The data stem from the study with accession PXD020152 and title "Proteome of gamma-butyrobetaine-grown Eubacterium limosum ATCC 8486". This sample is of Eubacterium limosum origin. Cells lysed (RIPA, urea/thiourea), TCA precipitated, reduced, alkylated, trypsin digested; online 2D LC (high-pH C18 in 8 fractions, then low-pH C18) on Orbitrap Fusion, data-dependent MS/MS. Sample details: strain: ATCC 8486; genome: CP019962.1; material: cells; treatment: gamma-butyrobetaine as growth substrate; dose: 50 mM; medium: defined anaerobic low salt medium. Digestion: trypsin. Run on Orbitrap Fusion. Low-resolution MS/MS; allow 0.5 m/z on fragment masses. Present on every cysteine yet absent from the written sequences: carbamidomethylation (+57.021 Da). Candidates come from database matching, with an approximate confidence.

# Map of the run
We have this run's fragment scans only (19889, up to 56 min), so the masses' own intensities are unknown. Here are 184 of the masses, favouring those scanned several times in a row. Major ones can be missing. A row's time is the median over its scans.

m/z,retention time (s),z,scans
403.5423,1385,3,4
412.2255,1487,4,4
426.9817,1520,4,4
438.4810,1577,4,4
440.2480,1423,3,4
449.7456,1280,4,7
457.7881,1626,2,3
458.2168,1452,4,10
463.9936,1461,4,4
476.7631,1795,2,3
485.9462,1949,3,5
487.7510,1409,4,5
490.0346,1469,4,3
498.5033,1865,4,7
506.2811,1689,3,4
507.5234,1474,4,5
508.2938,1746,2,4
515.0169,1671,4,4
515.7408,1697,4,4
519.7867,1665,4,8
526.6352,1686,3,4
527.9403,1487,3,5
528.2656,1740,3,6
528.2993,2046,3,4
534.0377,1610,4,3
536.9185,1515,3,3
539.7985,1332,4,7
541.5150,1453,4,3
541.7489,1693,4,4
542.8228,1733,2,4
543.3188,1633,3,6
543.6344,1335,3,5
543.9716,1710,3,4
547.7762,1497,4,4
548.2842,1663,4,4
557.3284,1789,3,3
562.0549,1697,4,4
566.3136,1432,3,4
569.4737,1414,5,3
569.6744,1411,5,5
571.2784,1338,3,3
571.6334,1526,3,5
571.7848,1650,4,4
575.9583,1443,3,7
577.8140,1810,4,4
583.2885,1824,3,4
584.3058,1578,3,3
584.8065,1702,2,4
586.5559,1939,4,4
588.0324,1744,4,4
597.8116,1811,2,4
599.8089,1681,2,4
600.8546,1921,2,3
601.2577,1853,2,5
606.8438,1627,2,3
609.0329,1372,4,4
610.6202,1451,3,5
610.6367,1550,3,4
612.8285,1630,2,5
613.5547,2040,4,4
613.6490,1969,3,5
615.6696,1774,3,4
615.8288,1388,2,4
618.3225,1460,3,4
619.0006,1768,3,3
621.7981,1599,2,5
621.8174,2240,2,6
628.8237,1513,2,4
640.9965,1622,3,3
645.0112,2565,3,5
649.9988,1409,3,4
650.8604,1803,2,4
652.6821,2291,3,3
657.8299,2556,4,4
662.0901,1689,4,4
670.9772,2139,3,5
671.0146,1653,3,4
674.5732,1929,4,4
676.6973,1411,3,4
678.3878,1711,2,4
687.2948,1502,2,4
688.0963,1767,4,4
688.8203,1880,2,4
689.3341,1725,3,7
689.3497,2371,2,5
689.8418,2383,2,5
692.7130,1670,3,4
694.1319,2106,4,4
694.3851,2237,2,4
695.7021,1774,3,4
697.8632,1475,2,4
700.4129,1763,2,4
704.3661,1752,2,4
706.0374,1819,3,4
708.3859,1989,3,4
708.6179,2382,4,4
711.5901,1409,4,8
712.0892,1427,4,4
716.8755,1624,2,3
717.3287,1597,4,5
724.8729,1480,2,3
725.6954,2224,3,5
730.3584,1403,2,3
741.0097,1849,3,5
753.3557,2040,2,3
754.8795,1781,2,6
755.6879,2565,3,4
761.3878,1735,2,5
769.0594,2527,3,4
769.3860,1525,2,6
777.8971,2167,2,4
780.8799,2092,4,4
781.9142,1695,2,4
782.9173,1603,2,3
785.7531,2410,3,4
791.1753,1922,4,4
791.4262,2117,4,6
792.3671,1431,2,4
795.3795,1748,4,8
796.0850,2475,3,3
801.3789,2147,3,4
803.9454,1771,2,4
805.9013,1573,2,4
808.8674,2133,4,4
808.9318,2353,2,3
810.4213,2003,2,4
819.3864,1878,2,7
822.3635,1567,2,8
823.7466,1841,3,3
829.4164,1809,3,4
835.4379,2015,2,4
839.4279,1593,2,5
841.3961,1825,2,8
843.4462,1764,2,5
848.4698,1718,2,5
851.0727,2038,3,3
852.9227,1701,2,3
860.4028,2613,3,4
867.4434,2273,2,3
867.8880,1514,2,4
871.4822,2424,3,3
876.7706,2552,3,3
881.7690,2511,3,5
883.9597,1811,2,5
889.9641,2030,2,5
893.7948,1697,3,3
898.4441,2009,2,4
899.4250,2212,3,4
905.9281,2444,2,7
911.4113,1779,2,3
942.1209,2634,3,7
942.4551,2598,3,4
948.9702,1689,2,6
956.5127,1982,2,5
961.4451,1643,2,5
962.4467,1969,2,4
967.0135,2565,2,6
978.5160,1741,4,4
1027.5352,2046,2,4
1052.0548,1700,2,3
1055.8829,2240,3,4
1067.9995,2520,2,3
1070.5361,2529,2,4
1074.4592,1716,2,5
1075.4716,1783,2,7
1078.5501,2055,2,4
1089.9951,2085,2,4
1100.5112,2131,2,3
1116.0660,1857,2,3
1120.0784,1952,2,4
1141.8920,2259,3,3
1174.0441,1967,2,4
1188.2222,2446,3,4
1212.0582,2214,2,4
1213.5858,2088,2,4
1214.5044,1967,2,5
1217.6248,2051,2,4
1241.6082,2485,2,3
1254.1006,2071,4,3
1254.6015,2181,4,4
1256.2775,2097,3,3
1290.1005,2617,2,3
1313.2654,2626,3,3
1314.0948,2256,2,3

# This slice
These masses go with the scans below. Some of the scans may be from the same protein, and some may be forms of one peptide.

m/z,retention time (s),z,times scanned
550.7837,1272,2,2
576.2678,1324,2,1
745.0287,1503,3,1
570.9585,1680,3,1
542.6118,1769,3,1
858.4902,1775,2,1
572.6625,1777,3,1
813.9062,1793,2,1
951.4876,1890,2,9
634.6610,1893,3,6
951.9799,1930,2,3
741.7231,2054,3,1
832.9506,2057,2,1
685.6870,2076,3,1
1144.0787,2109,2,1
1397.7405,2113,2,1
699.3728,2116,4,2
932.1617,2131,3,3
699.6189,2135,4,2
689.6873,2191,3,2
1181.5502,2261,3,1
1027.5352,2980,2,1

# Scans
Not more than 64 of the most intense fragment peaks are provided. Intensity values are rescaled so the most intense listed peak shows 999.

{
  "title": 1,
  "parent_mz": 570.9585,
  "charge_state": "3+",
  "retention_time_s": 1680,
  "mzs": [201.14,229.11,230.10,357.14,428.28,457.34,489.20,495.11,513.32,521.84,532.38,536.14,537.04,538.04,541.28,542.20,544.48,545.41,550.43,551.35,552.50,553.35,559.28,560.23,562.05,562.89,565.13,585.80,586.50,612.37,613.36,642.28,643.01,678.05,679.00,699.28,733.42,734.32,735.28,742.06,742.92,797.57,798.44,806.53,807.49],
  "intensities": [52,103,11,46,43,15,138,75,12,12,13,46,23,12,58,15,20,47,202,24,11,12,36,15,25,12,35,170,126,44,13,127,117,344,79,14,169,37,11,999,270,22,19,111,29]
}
Possible peptides:
1) VEQAIAGELTSGGWHR | secure, 99%
Peak assignments: 585.80 is y11 2+, 642.28 is y12 2+, 678.05 is y13 2+, 742.06 is y14 2+, 806.53 is y15 2+, 229.11 is b2, 357.14 is b3, 428.28 is b4, 797.57 is y15-H2O 2+, 201.14 is a2, 550.43 is y10 2+ or b11 2+

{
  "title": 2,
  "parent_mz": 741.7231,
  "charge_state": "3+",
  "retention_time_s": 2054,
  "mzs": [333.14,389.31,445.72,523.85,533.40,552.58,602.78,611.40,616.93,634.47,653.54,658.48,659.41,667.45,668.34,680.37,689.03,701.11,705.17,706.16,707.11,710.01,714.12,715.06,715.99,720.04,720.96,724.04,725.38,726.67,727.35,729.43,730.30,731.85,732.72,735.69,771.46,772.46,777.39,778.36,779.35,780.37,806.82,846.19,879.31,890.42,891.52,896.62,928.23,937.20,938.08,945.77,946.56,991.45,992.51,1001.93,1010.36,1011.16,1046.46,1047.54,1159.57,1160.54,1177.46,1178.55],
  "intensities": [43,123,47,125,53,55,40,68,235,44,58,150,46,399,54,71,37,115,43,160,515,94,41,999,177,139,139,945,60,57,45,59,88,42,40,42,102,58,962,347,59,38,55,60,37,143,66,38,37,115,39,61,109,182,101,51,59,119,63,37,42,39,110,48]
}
Possible peptides:
1) RLVELCFQGETLPFTVEGK | secure, 99%
Peak assignments: 333.14 is y3, 680.37 is y6, 777.39 is y7, 389.31 is y7 2+, 890.42 is y8, 445.72 is y8 2+, 991.45 is y9, 1177.46 is y11, 806.82 is y14 2+, 611.40 is b5, 771.46 is b6, 1046.46 is b8, 523.85 is b8 2+, 616.93 is b10 2+, 667.45 is b11 2+, 724.04 is b12 2+, 896.62 is b15 2+, 1010.36 is b17 2+, 1159.57 is y11-H2O, 658.48 is b11-H2O 2+, 715.06 is b12-H2O 2+, 937.20 is b16-H2O 2+, 778.36 is y7 13C, 891.52 is y8 13C, 992.51 is y9 13C, 1047.54 is b8 13C, 1178.55 is y11 13C

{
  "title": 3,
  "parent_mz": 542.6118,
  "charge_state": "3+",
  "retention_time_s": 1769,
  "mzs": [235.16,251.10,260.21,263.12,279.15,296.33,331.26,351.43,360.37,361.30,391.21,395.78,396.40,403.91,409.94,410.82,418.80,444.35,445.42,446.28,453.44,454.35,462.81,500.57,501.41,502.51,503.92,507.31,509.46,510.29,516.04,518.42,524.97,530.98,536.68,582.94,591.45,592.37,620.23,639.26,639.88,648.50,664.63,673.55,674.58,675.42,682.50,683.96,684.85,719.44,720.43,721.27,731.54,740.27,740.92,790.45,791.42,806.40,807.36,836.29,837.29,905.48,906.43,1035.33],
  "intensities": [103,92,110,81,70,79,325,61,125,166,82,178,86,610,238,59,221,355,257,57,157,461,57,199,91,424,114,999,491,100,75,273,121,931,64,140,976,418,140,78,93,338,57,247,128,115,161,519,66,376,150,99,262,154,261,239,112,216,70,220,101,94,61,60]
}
Possible peptides:
1) YVQDNTDAQFIALK | secure, 99%
Peak assignments: 260.21 is y2, 331.26 is y3, 444.35 is y4, 591.45 is y5, 296.33 is y5 2+, 719.44 is y6, 360.37 is y6 2+, 790.45 is y7, 395.78 is y7 2+, 905.48 is y8, 453.44 is y8 2+, 503.92 is y9 2+, 682.50 is y12 2+, 263.12 is b2, 391.21 is b3, 620.23 is b5, 836.29 is b7, 418.80 is b7 2+, 454.35 is b8 2+, 1035.33 is b9, 518.42 is b9 2+, 648.50 is b11 2+, 683.96 is b12 2+, 740.27 is b13 2+, 509.46 is b9-H2O 2+, 582.94 is b10-H2O 2+, 639.26 is b11-H2O 2+, 731.54 is b13-H2O 2+, 235.16 is a2, 536.68 is prec-H2O 3+, 592.37 is y5 13C, 720.43 is y6 13C, 791.42 is y7 13C, 837.29 is b7 13C, 906.43 is y8 13C

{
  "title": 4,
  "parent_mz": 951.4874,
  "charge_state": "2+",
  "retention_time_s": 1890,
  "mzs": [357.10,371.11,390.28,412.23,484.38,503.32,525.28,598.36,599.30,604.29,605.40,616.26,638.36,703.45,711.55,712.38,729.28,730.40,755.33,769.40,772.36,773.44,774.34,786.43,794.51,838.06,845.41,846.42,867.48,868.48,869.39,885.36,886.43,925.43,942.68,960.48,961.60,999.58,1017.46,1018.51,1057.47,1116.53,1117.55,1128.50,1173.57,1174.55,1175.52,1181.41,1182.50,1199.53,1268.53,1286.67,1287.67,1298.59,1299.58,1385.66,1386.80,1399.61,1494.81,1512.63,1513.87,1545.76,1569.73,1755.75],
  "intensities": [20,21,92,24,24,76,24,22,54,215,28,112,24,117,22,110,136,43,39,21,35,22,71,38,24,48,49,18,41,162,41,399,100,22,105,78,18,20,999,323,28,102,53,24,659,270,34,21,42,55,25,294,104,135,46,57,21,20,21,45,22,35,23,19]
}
Possible peptides:
1) INECVIGVGDAAVTLGGEK | secure, 99%
Peak assignments: 390.28 is y4, 503.32 is y5, 604.29 is y6, 703.45 is y7, 774.34 is y8, 845.41 is y9, 960.48 is y10, 1017.46 is y11, 1116.53 is y12, 1173.57 is y13, 1286.67 is y14, 1385.66 is y15, 1545.76 is y16, 838.06 is y17 2+, 357.10 is b3, 616.26 is b5, 729.28 is b6, 786.43 is b7, 885.36 is b8, 1057.47 is b10, 1128.50 is b11, 1199.53 is b12, 1298.59 is b13, 1399.61 is b14, 1512.63 is b15, 1569.73 is b16, 1755.75 is b18, 999.58 is y11-H2O, 598.36 is b5-H2O, 599.30 is b5-NH3, 712.38 is b6-NH3, 769.40 is b7-NH3, 867.48 is b8-H2O, 868.48 is b8-NH3, 925.43 is b9-NH3, 1182.50 is b12-NH3, 1494.81 is b15-H2O, 942.68 is prec-H2O 2+, 605.40 is y6 13C, 730.40 is b6 13C, 846.42 is y9 13C, 869.39 is b8-NH3 13C, 886.43 is b8 13C, 961.60 is y10 13C, 1018.51 is y11 13C, 1117.55 is y12 13C, 1174.55 is y13 13C, 1287.67 is y14 13C, 1299.58 is b13 13C, 1386.80 is y15 13C

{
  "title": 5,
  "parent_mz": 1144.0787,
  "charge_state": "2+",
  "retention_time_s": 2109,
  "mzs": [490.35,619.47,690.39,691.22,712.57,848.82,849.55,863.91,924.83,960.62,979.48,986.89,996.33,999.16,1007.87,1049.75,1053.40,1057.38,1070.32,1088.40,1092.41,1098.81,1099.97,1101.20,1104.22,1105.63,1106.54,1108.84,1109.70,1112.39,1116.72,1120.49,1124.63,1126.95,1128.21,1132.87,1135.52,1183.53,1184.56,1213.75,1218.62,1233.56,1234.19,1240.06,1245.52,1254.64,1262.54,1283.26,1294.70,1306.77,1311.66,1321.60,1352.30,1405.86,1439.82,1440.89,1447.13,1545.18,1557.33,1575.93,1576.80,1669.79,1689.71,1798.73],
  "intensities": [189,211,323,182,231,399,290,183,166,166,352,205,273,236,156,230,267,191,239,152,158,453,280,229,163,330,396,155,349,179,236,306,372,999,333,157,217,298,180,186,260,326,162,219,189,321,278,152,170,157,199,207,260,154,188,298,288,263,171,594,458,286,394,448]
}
Possible peptides:
1) DVTGLIIDQNIQESAAEDISR | probable, 90%
Peak assignments: 490.35 is y4, 619.47 is y5, 690.39 is y6, 848.82 is y8, 1105.63 is y10, 1218.62 is y11, 1575.93 is y14, 986.89 is y18 2+, 712.57 is b7, 1439.82 is b13, 960.62 is y9-NH3, 1135.52 is prec-H2O 2+, 691.22 is y6 13C, 1576.80 is y14 13C

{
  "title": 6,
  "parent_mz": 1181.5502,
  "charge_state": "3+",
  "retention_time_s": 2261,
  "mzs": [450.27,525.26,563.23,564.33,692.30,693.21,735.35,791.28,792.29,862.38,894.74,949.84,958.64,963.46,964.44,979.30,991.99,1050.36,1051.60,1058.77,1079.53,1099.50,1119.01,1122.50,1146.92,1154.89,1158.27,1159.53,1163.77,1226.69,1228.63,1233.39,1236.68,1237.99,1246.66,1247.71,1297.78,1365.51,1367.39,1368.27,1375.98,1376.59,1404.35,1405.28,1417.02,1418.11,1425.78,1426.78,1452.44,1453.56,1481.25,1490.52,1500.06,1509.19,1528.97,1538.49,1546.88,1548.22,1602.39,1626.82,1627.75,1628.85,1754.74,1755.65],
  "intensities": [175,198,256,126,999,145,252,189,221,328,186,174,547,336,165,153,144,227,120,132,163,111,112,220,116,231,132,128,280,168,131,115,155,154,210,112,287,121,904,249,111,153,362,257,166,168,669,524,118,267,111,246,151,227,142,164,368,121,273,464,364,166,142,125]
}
Possible peptides: none found

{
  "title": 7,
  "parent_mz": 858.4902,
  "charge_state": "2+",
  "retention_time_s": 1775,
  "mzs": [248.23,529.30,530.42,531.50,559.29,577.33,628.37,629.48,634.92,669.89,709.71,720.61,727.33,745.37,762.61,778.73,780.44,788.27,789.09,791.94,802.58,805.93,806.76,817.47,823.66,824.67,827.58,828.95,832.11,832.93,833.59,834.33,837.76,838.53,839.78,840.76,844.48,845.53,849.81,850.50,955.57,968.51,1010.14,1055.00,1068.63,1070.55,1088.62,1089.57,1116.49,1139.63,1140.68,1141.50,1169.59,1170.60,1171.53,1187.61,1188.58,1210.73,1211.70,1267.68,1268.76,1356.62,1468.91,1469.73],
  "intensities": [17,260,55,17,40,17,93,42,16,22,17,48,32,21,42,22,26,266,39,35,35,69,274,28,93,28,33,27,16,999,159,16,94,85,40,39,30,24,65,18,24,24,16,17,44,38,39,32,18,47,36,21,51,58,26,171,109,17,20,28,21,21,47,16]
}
Possible peptides:
1) LYTAGAANVQVVPAITK | secure, 99%
Peak assignments: 248.23 is y2, 529.30 is y5, 628.37 is y6, 727.33 is y7, 1068.63 is y10, 1139.63 is y11, 669.89 is y14 2+, 720.61 is y15 2+, 577.33 is b6, 1088.62 is b11, 1187.61 is b12, 1468.91 is b15, 559.29 is b6-H2O, 745.37 is b8-NH3, 844.48 is b9-NH3, 1070.55 is b11-H2O, 1169.59 is b12-H2O, 1170.60 is b12-NH3, 530.42 is y5 13C, 629.48 is y6 13C, 1089.57 is b11 13C, 1140.68 is y11 13C, 1171.53 is b12-NH3 13C, 1188.58 is b12 13C, 1469.73 is b15 13C

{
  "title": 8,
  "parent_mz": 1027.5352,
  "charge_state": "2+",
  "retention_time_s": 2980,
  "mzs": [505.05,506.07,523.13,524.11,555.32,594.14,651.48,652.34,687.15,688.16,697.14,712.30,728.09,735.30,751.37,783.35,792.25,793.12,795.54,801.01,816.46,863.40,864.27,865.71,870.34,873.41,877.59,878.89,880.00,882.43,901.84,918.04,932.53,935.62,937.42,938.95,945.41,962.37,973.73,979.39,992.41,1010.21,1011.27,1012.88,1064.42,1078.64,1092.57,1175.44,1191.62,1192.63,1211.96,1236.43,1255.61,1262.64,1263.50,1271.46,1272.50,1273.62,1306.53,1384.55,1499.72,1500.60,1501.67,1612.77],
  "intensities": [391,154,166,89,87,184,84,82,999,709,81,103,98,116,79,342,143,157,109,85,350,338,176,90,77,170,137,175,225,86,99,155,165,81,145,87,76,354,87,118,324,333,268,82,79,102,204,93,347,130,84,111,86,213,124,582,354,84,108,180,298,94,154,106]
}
Possible peptides:
1) AVEAAIDLPLVVAGCNNAEK | secure, 99%
Peak assignments: 735.30 is y6, 792.25 is y7, 863.40 is y8, 962.37 is y9, 1271.46 is y12, 1384.55 is y13, 1499.72 is y14, 1612.77 is y15, 992.41 is y19 2+, 555.32 is b6, 783.35 is b8, 1092.57 is b11, 1191.62 is b12, 1262.64 is b13, 945.41 is y9-NH3, 1064.42 is a11, 864.27 is y8 13C, 1192.63 is b12 13C, 1263.50 is b13 13C, 1272.50 is y12 13C, 1500.60 is y14 13C

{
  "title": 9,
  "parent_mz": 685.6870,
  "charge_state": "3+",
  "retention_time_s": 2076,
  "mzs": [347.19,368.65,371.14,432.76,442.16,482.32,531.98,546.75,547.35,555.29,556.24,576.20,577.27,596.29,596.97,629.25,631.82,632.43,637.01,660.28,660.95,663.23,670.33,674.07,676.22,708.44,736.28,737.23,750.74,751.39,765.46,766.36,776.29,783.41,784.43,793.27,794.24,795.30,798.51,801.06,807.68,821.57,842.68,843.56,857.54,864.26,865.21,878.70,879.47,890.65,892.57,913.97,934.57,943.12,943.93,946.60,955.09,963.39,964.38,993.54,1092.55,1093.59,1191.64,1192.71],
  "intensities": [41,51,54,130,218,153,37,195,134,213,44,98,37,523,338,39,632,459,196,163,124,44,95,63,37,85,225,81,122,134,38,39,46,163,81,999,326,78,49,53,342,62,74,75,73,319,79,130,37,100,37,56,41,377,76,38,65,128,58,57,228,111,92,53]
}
Possible peptides:
1) AVEAAIDLPLVVAGCNN[Deamidated]AEK | uncertain, 50%
2) AVEAAIDLPLVVAGCN[Deamidated]NAEK | uncertain, 50%
Peak assignments for the first candidate: 347.19 is y3, 576.20 is y5, 736.28 is y6, 368.65 is y6 2+, 793.27 is y7, 864.26 is y8, 432.76 is y8 2+, 963.39 is y9, 482.32 is y9 2+, 637.01 is y12 2+, 750.74 is y14 2+, 807.68 is y15 2+, 878.70 is y17 2+, 943.12 is y18 2+, 371.14 is b4, 442.16 is b5, 555.29 is b6, 670.33 is b7, 783.41 is b8, 993.54 is b10, 1092.55 is b11, 546.75 is b11 2+, 1191.64 is b12, 596.29 is b12 2+, 631.82 is b13 2+, 660.28 is b14 2+, 890.65 is b18 2+, 955.09 is b19 2+, 776.29 is y7-NH3, 765.46 is b8-H2O, 556.24 is b6 13C, 577.27 is y5 13C, 737.23 is y6 13C, 784.43 is b8 13C, 794.24 is y7 13C, 865.21 is y8 13C, 964.38 is y9 13C, 1093.59 is b11 13C, 1192.71 is b12 13C

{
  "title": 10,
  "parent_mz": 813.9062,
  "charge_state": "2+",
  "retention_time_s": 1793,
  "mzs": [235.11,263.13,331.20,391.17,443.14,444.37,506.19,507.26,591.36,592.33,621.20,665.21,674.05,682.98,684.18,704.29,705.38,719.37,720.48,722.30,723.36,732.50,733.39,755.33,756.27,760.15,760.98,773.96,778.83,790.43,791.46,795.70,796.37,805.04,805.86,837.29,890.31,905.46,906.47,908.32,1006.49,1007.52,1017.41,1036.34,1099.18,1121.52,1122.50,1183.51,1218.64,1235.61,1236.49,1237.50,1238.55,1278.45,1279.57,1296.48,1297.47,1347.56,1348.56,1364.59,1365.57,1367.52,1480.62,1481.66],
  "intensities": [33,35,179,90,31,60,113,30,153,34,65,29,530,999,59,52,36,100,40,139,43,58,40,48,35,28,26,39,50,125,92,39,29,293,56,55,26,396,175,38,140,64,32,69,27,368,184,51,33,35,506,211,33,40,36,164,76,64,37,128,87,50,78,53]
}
Compared with scan 3, the neutral mass is about 0.98 Da heavier. Shared peaks include that scan's b2, b3, y3, y5, y6, y7, y8 and y12 2+.
Possible peptides:
1) YVQDN[Deamidated]TDAQFIALK | secure, 98%
Peak assignments: 331.20 is y3, 591.36 is y5, 719.37 is y6, 790.43 is y7, 905.46 is y8, 1006.49 is y9, 1121.52 is y10, 1236.49 is y11, 1364.59 is y12, 682.98 is y12 2+, 732.50 is y13 2+, 263.13 is b2, 391.17 is b3, 506.19 is b4, 621.20 is b5, 722.30 is b6, 837.29 is b7, 908.32 is b8, 1036.34 is b9, 1183.51 is b10, 1296.48 is b11, 1367.52 is b12, 1480.62 is b13, 1218.64 is y11-H2O, 1347.56 is y12-NH3, 674.05 is y12-H2O 2+, 704.29 is b6-H2O, 890.31 is b8-H2O, 1278.45 is b11-H2O, 235.11 is a2, 805.04 is prec-H2O 2+, 507.26 is b4 13C, 592.33 is y5 13C, 720.48 is y6 13C, 723.36 is b6 13C, 906.47 is y8 13C, 1007.52 is y9 13C, 1122.50 is y10 13C, 1237.50 is y11 13C, 1297.47 is b11 13C, 1348.56 is y12-NH3 13C, 1365.57 is y12 13C, 1481.66 is b13 13C

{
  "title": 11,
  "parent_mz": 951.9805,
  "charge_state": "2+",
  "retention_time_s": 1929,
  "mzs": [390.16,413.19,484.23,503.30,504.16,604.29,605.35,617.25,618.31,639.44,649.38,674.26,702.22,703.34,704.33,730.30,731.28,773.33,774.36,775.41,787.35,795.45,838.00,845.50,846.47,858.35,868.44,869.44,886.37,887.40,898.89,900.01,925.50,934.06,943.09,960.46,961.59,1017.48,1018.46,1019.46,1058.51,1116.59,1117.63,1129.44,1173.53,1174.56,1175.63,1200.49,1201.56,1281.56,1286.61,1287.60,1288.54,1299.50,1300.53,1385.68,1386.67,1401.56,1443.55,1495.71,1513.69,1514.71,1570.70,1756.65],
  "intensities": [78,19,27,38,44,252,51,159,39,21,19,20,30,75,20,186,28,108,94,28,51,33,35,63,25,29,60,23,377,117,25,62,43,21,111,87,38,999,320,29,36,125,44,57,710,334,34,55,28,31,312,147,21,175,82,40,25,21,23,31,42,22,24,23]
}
Compared with scan 4, the neutral mass is about 0.99 Da heavier. Shared peaks include that scan's y9, y10, y11, y12, y13, y14, y15 and y17 2+.
Possible peptides:
1) IN[Deamidated]ECVIGVGDAAVTLGGEK | probable, 95%
Peak assignments: 390.16 is y4, 503.30 is y5, 604.29 is y6, 703.34 is y7, 774.36 is y8, 845.50 is y9, 960.46 is y10, 1017.48 is y11, 1116.59 is y12, 1173.53 is y13, 1286.61 is y14, 1385.68 is y15, 773.33 is y16 2+, 838.00 is y17 2+, 617.25 is b5, 730.30 is b6, 787.35 is b7, 886.37 is b8, 1058.51 is b10, 1129.44 is b11, 1200.49 is b12, 1299.50 is b13, 1513.69 is b15, 1570.70 is b16, 1756.65 is b18, 868.44 is b8-H2O, 925.50 is b9-H2O, 1281.56 is b13-H2O, 1495.71 is b15-H2O, 702.22 is a6, 858.35 is a8, 943.09 is prec-H2O 2+, 605.35 is y6 13C, 618.31 is b5 13C, 704.33 is y7 13C, 731.28 is b6 13C, 775.41 is y8 13C, 846.47 is y9 13C, 887.40 is b8 13C, 961.59 is y10 13C, 1018.46 is y11 13C, 1117.63 is y12 13C, 1174.56 is y13 13C, 1201.56 is b12 13C, 1287.60 is y14 13C, 1300.53 is b13 13C, 1386.67 is y15 13C, 1514.71 is b15 13C

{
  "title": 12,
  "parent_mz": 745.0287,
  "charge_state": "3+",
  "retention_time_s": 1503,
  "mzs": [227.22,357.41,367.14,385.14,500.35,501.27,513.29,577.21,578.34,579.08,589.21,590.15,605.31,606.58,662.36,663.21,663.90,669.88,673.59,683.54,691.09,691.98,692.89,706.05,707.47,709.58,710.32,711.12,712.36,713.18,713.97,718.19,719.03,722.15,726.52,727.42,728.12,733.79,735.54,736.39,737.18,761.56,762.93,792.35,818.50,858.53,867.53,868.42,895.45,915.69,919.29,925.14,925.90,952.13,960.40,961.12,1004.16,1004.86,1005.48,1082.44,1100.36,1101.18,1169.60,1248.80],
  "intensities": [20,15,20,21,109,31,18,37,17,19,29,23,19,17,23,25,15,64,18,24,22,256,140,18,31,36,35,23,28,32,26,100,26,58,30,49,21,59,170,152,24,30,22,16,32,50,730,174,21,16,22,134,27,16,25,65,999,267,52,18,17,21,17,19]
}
Possible peptides:
1) LISADPN[Deamidated]GANKSSEECVEIAK | probable, 90%
2) LISADPNGAN[Deamidated]KSSEECVEIAK | outside chance, 10%
Peak assignments for the first candidate: 761.56 is y14 2+, 867.53 is y16 2+, 925.14 is y17 2+, 1004.16 is y19 2+, 385.14 is b4, 500.35 is b5, 712.36 is b7, 1169.60 is b12, 367.14 is b4-H2O, 501.27 is b5 13C

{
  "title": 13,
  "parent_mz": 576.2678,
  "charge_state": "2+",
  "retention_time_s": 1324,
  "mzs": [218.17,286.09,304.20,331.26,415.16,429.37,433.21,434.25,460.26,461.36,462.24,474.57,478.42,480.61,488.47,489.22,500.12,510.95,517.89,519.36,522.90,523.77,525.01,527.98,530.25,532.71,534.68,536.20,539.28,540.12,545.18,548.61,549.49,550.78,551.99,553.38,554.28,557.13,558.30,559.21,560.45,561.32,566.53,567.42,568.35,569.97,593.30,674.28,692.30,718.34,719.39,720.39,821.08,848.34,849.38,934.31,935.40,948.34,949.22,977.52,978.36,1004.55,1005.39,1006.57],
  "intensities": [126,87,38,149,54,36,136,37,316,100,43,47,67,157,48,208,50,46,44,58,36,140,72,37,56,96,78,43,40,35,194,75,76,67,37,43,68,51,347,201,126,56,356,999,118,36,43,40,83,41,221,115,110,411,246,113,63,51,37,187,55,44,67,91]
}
Possible peptides:
1) SSEECVEIAK | secure, 99%
Peak assignments: 218.17 is y2, 331.26 is y3, 460.26 is y4, 719.39 is y6, 848.34 is y7, 977.52 is y8, 489.22 is y8 2+, 532.71 is y9 2+, 304.20 is b3, 433.21 is b4, 593.30 is b5, 692.30 is b6, 821.08 is b7, 934.31 is b8, 1005.39 is b9, 523.77 is y9-H2O 2+, 286.09 is b3-H2O, 415.16 is b4-H2O, 674.28 is b6-H2O, 567.42 is prec-H2O 2+, 434.25 is b4 13C, 461.36 is y4 13C, 720.39 is y6 13C, 849.38 is y7 13C, 935.40 is b8 13C, 978.36 is y8 13C

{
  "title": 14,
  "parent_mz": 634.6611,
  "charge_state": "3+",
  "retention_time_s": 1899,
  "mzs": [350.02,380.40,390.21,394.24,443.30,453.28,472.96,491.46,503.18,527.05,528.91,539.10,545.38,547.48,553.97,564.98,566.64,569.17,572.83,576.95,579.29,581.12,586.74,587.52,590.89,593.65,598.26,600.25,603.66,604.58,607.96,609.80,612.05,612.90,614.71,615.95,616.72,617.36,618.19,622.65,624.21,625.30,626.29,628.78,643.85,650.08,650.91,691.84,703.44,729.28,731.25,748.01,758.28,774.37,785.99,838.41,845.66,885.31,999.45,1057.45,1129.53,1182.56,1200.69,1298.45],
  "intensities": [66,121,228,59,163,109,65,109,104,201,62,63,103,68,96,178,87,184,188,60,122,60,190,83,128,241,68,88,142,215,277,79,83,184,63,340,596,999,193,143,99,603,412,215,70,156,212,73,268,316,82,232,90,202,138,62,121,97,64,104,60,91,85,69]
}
The same neutral mass as scan 4, at another charge and at about the same time. Recurring here: that scan's b13, y4, y5, y6, y7, y8, y9 and y17 2+.
Possible peptides:
1) INECVIGVGDAAVTLGGEK | secure, 99%
Peak assignments: 390.21 is y4, 503.18 is y5, 604.58 is y6, 703.44 is y7, 774.37 is y8, 845.66 is y9, 643.85 is y14 2+, 838.41 is y17 2+, 729.28 is b6, 885.31 is b8, 1057.45 is b10, 564.98 is b11 2+, 600.25 is b12 2+, 1298.45 is b13, 650.08 is b13 2+, 999.45 is y11-H2O, 598.26 is b5-H2O, 748.01 is b15-H2O 2+, 628.78 is prec-H2O 3+

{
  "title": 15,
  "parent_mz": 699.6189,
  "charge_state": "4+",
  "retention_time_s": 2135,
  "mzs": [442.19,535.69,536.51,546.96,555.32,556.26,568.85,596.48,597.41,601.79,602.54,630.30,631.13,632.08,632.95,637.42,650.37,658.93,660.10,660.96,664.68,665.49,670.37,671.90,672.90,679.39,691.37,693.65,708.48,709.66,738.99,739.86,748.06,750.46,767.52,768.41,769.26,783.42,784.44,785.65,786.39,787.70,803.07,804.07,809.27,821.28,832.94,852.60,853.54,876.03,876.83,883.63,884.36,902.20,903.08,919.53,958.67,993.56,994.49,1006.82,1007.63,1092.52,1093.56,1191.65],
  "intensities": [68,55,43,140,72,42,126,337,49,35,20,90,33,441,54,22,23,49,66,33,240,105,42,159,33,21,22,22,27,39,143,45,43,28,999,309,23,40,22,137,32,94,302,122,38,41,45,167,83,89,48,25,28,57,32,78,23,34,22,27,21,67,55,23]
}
Compared with scan 8, the neutral mass is about 741.39 Da heavier. The peaks in common include that scan's b6, b8, b11 and b12.
Possible peptides:
1) AVEAAIDLPLVVAGCNN[Deamidated]AEKDGDLLVK | uncertain, 60%
2) AVEAAIDLPLVVAGCN[Deamidated]NAEKDGDLLVK | outside chance, 25%
Peak assignments for the first candidate: 738.99 is y13 2+, 767.52 is y14 2+, 803.07 is y15 2+, 852.60 is y16 2+, 568.85 is y16 3+, 958.67 is y18 2+, 671.90 is y19 3+, 785.65 is y22 3+, 876.03 is y25 3+, 442.19 is b5, 555.32 is b6, 670.37 is b7, 783.42 is b8, 993.56 is b10, 1092.52 is b11, 546.96 is b11 2+, 1191.65 is b12, 596.48 is b12 2+, 632.08 is b13 2+, 784.44 is b8 13C, 994.49 is b10 13C, 1093.56 is b11 13C

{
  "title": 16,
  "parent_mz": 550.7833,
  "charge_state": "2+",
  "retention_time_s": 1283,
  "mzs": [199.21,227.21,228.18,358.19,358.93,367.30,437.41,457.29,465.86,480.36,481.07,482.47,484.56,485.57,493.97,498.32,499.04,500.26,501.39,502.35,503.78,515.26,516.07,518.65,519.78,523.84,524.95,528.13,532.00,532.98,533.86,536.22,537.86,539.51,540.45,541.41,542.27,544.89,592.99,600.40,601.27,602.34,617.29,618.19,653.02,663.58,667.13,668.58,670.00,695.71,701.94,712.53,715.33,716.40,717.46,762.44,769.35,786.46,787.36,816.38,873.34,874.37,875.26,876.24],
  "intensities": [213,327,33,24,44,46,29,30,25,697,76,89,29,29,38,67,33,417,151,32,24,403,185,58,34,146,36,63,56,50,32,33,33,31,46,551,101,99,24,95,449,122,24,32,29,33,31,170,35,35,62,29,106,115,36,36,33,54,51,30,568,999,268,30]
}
Possible peptides:
1) LISADPN[Deamidated]GANK | probable, 90%
Peak assignments: 601.27 is y6, 716.40 is y7, 874.37 is y9, 227.21 is b2, 500.26 is b5, 367.30 is b4-H2O, 199.21 is a2, 541.41 is prec-H2O 2+, 501.39 is b5 13C, 602.34 is y6 13C, 717.46 is y7 13C, 875.26 is y9 13C

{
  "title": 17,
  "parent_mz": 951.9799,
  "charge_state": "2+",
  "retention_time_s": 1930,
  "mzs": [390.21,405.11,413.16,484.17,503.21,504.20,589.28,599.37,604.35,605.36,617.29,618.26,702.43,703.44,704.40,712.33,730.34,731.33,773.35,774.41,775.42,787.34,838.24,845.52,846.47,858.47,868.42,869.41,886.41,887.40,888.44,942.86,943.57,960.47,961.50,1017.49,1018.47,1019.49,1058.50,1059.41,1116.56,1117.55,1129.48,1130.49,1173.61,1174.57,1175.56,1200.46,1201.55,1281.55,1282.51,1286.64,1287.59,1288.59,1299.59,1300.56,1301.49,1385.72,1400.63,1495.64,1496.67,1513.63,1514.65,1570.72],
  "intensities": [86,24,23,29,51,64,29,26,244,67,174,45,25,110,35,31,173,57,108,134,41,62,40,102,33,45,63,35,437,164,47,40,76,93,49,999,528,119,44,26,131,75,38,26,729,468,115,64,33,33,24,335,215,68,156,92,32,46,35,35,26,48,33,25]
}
Same precursor as scan 11 and at about the same time. Shared peaks include scan 11's y9, y10, y11, y12, y13, y14, y15 and y16 2+.
Possible peptides:
1) IN[Deamidated]ECVIGVGDAAVTLGGEK | probable, 95%
Peak assignments: 390.21 is y4, 503.21 is y5, 604.35 is y6, 703.44 is y7, 774.41 is y8, 845.52 is y9, 960.47 is y10, 1017.49 is y11, 1116.56 is y12, 1173.61 is y13, 1286.64 is y14, 1385.72 is y15, 773.35 is y16 2+, 617.29 is b5, 730.34 is b6, 787.34 is b7, 886.41 is b8, 1058.50 is b10, 1129.48 is b11, 1200.46 is b12, 1299.59 is b13, 1400.63 is b14, 1513.63 is b15, 1570.72 is b16, 599.37 is b5-H2O, 712.33 is b6-H2O, 868.42 is b8-H2O, 1281.55 is b13-H2O, 1495.64 is b15-H2O, 589.28 is a5, 702.43 is a6, 858.47 is a8, 605.36 is y6 13C, 618.26 is b5 13C, 704.40 is y7 13C, 731.33 is b6 13C, 775.42 is y8 13C, 846.47 is y9 13C, 887.40 is b8 13C, 961.50 is y10 13C, 1018.47 is y11 13C, 1059.41 is b10 13C, 1117.55 is y12 13C, 1130.49 is b11 13C, 1174.57 is y13 13C, 1201.55 is b12 13C, 1287.59 is y14 13C, 1300.56 is b13 13C, 1514.65 is b15 13C

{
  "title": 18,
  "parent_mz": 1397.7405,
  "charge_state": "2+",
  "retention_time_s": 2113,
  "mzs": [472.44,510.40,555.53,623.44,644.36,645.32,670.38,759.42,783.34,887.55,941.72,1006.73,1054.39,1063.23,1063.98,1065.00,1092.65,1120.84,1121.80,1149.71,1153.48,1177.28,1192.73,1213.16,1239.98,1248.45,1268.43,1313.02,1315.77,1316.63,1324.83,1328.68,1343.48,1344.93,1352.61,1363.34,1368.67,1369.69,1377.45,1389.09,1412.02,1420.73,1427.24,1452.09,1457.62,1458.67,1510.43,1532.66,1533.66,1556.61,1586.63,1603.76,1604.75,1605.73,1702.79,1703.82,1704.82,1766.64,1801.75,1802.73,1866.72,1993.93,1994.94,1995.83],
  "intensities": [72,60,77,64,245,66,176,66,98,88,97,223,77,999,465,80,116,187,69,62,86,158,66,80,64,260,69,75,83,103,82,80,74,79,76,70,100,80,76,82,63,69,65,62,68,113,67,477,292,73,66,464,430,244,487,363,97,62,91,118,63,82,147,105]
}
Against scan 8, this peptide measures about 740.41 Da heavier. Shared peaks include that scan's b8 and b11. Shifted by that mass: scan 8's y7 to 1532.66 (y14 here), y8 to 1603.76 (y15 here), y9 to 1702.79 (y16 here).
Possible peptides:
1) AVEAAIDLPLVVAGCNNAEKDGDLLVK | secure, 99%
Peak assignments: 472.44 is y4, 644.36 is y6, 759.42 is y7, 887.55 is y8, 1315.77 is y12, 1532.66 is y14, 1603.76 is y15, 1702.79 is y16, 1801.75 is y17, 1006.73 is y19 2+, 1063.23 is y20 2+, 1120.84 is y21 2+, 1177.28 is y22 2+, 1248.45 is y24 2+, 670.38 is b7, 783.34 is b8, 1092.65 is b11, 1324.83 is b26 2+, 1457.62 is y13-H2O, 1458.67 is y13-NH3, 1586.63 is y15-NH3, 1993.93 is y19-H2O, 1994.94 is y19-NH3, 645.32 is y6 13C, 1533.66 is y14 13C, 1604.75 is y15 13C, 1703.82 is y16 13C, 1802.73 is y17 13C, 1995.83 is y19-NH3 13C

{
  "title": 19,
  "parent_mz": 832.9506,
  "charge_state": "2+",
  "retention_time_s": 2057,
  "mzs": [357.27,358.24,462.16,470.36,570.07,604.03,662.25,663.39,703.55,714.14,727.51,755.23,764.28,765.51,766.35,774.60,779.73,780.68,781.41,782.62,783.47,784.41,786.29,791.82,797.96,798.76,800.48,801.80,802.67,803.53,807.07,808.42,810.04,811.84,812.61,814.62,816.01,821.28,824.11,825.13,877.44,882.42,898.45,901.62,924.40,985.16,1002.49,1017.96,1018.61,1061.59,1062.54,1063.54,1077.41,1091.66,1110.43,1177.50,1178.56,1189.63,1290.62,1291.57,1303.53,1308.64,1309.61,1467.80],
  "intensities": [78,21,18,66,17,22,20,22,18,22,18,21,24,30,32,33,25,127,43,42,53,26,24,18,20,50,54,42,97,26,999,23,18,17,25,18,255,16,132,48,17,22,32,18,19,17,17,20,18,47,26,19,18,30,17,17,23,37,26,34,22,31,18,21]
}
Possible peptides:
1) TPYNQYDSLILPLK | secure, 99%
Peak assignments: 357.27 is y3, 470.36 is y4, 783.47 is y7, 898.45 is y8, 1061.59 is y9, 1189.63 is y10, 882.42 is b7, 1308.64 is b11, 765.51 is y7-H2O, 1177.50 is b10-H2O, 1178.56 is b10-NH3, 1290.62 is b11-H2O, 1291.57 is b11-NH3, 824.11 is prec-H2O 2+, 358.24 is y3 13C, 784.41 is y7 13C, 1062.54 is y9 13C, 1309.61 is b11 13C

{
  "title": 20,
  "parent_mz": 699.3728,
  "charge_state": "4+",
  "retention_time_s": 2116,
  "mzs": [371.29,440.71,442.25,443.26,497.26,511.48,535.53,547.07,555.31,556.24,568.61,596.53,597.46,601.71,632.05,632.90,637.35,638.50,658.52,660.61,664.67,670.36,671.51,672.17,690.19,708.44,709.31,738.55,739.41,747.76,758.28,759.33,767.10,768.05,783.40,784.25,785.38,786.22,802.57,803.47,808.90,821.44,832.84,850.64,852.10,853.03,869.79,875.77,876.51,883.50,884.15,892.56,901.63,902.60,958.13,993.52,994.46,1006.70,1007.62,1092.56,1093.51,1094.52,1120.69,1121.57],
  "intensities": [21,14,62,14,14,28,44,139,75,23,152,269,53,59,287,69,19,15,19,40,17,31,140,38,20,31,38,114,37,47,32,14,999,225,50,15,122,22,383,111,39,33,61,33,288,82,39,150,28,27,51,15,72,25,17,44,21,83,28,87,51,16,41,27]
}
Same neutral mass as scan 18, at another charge and at about the same time. Recurring here: that scan's b7, b8, b11, y19 2+ and y21 2+.
Possible peptides:
1) AVEAAIDLPLVVAGCNNAEKDGDLLVK | secure, 99%
Peak assignments: 738.55 is y13 2+, 767.10 is y14 2+, 802.57 is y15 2+, 852.10 is y16 2+, 568.61 is y16 3+, 901.63 is y17 2+, 1006.70 is y19 2+, 671.51 is y19 3+, 1120.69 is y21 2+, 785.38 is y22 3+, 875.77 is y25 3+, 371.29 is b4, 442.25 is b5, 555.31 is b6, 670.36 is b7, 783.40 is b8, 993.52 is b10, 1092.56 is b11, 547.07 is b11 2+, 596.53 is b12 2+, 632.05 is b13 2+, 660.61 is b14 2+, 443.26 is b5 13C, 556.24 is b6 13C, 784.25 is b8 13C, 994.46 is b10 13C, 1093.51 is b11 13C

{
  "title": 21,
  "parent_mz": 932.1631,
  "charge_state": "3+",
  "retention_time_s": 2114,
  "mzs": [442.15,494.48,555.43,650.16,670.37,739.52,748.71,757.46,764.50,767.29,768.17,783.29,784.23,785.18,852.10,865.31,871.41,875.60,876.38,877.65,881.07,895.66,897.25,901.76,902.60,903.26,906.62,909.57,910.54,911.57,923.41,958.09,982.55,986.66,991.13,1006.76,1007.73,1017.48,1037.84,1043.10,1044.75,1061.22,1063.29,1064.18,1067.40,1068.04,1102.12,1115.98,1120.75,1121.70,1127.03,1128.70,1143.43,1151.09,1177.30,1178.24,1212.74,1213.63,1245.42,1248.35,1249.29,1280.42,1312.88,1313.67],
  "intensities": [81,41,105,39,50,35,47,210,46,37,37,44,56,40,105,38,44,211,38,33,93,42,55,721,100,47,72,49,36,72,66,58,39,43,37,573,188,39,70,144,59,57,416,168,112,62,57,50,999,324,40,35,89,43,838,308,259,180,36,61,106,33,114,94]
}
Same neutral mass as scan 18, in a different charge state and at about the same time. Recurring here: that scan's b7, b8, y19 2+, y20 2+, y21 2+, y22 2+ and y24 2+.
Possible peptides:
1) AVEAAIDLPLVVAGCNNAEKDGDLLVK | probable, 90%
Peak assignments: 852.10 is y16 2+, 901.76 is y17 2+, 958.09 is y18 2+, 1006.76 is y19 2+, 1063.29 is y20 2+, 1120.75 is y21 2+, 1177.30 is y22 2+, 1212.74 is y23 2+, 1248.35 is y24 2+, 1312.88 is y25 2+, 875.60 is y25 3+, 442.15 is b5, 555.43 is b6, 670.37 is b7, 783.29 is b8, 881.07 is b18-H2O 2+, 1067.40 is b21-H2O 2+ or b21-NH3 2+

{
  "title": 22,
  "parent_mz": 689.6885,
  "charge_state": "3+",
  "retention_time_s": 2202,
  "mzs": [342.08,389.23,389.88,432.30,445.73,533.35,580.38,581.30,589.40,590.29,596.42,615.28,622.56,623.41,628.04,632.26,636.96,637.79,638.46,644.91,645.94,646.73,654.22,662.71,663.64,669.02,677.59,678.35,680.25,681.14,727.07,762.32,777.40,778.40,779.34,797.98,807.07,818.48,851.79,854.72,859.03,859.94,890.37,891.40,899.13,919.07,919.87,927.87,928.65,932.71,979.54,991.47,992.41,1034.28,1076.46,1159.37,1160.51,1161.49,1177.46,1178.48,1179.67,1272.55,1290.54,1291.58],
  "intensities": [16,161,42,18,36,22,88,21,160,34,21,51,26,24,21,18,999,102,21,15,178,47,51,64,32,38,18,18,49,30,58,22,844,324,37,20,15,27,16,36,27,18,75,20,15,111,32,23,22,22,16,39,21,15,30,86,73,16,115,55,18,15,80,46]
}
Relative to scan 2, the neutral mass is about 156.10 Da lighter. Shared peaks include that scan's y6, y7, y7 2+ and y9. Shifted by that mass, divided by the ion's charge: scan 2's b6 to 615.28 (b5 here), b12 2+ to 645.94 (b11 2+ here), b15 2+ to 818.48 (b14 2+ here).
Possible peptides:
1) LVELCFQGETLPFTVEGK | secure, 99%
Peak assignments: 533.35 is y5, 680.25 is y6, 777.40 is y7, 389.23 is y7 2+, 991.47 is y9, 927.87 is y16 2+, 342.08 is b3, 615.28 is b5, 762.32 is b6, 1076.46 is b9, 1290.54 is b11, 645.94 is b11 2+, 818.48 is b14 2+, 919.07 is y16-H2O 2+, 1159.37 is b10-H2O, 636.96 is b11-H2O 2+, 580.38 is b10-H2O 2+ or y11-H2O 2+, 589.40 is y11 2+ or b10 2+, 1177.46 is b10 or y11, 778.40 is y7 13C, 992.41 is y9 13C, 1291.58 is b11 13C

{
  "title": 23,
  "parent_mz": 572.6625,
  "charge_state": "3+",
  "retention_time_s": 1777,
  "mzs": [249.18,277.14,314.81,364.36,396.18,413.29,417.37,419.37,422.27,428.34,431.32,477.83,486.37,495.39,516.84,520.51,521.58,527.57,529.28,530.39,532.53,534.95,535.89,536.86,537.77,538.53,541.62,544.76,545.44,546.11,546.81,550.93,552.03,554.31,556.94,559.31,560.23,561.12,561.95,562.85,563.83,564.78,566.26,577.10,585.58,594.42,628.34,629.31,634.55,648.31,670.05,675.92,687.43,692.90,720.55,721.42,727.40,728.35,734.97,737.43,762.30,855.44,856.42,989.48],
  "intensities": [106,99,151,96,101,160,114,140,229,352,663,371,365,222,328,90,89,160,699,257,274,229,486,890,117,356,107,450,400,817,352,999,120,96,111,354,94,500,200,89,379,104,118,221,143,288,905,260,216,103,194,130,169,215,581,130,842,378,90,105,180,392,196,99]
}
The same neutral mass as scan 7, at another charge and at about the same time. Shared peaks include scan 7's b6, y5, y6, y7, y14 2+ and y15 2+.
Possible peptides:
1) LYTAGAANVQVVPAITK | secure, 99%
Peak assignments: 529.28 is y5, 628.34 is y6, 314.81 is y6 2+, 727.40 is y7, 364.36 is y7 2+, 855.44 is y8, 428.34 is y8 2+, 477.83 is y9 2+, 534.95 is y10 2+, 634.55 is y13 2+, 670.05 is y14 2+, 720.55 is y15 2+, 277.14 is b2, 577.10 is b6, 648.31 is b7, 762.30 is b8, 431.32 is b9 2+, 989.48 is b10, 495.39 is b10 2+, 544.76 is b11 2+, 594.42 is b12 2+, 734.97 is b15 2+, 422.27 is b9-H2O 2+, 486.37 is b10-H2O 2+, 535.89 is b11-H2O 2+, 249.18 is a2, 530.39 is y5 13C, 629.31 is y6 13C, 728.35 is y7 13C, 856.42 is y8 13C

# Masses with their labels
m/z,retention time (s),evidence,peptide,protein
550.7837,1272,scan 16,LISADPN[Deamidated]GANK,acsD
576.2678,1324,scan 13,SSEECVEIAK,acsD
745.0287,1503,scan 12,LISADPN[Deamidated]GANKSSEECVEIAK (site uncertain),acsD
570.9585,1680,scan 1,VEQAIAGELTSGGWHR,DUF111 family protein (A0AAC9W3G2)
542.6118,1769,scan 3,YVQDNTDAQFIALK,acsD
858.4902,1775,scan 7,LYTAGAANVQVVPAITK,DUF111 family protein (A0AAC9W3G2)
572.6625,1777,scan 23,LYTAGAANVQVVPAITK,DUF111 family protein (A0AAC9W3G2)
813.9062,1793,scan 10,YVQDN[Deamidated]TDAQFIALK,acsD
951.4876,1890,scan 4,INECVIGVGDAAVTLGGEK,acsD
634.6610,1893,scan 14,INECVIGVGDAAVTLGGEK,acsD
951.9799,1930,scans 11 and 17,IN[Deamidated]ECVIGVGDAAVTLGGEK,acsD
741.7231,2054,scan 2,RLVELCFQGETLPFTVEGK,DUF111 family protein (A0AAC9W3G2)
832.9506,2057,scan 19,TPYNQYDSLILPLK,Oleate hydratase (A0ABT5UMU9)
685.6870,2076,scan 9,AVEAAIDLPLVVAGCNN[Deamidated]AEK (site uncertain),acsD
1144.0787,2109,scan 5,DVTGLIIDQNIQESAAEDISR,Lactose phosphotransferase system repressor (A0AAC9QRC9)
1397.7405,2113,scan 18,AVEAAIDLPLVVAGCNNAEKDGDLLVK,acsD
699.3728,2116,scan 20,AVEAAIDLPLVVAGCNNAEKDGDLLVK,acsD
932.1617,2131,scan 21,AVEAAIDLPLVVAGCNNAEKDGDLLVK,acsD
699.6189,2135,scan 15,AVEAAIDLPLVVAGCNN[Deamidated]AEKDGDLLVK (site uncertain),acsD
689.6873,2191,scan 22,LVELCFQGETLPFTVEGK,DUF111 family protein (A0AAC9W3G2)
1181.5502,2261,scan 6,unknown,-
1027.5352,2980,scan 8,AVEAAIDLPLVVAGCNNAEK,acsD

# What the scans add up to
- Scans 1, 2, 7, 22 and 23: 4 peptides of DUF111 family protein (B2M23_11050, A0AAC9W3G2). These scans cover residues 30-46, 66-81 and 96-114 of its 166 residues.
- Scans 3, 4, 8, 9, 10, 11, 12, 13, 14, 15, 16, 17, 18, 20 and 21: 7 peptides of Acetyl-CoA decarbonylase/synthase complex subunit delta (acsD, A0AAC9QTQ6). These scans cover residues 14-32 and 79-140 of its 311 residues.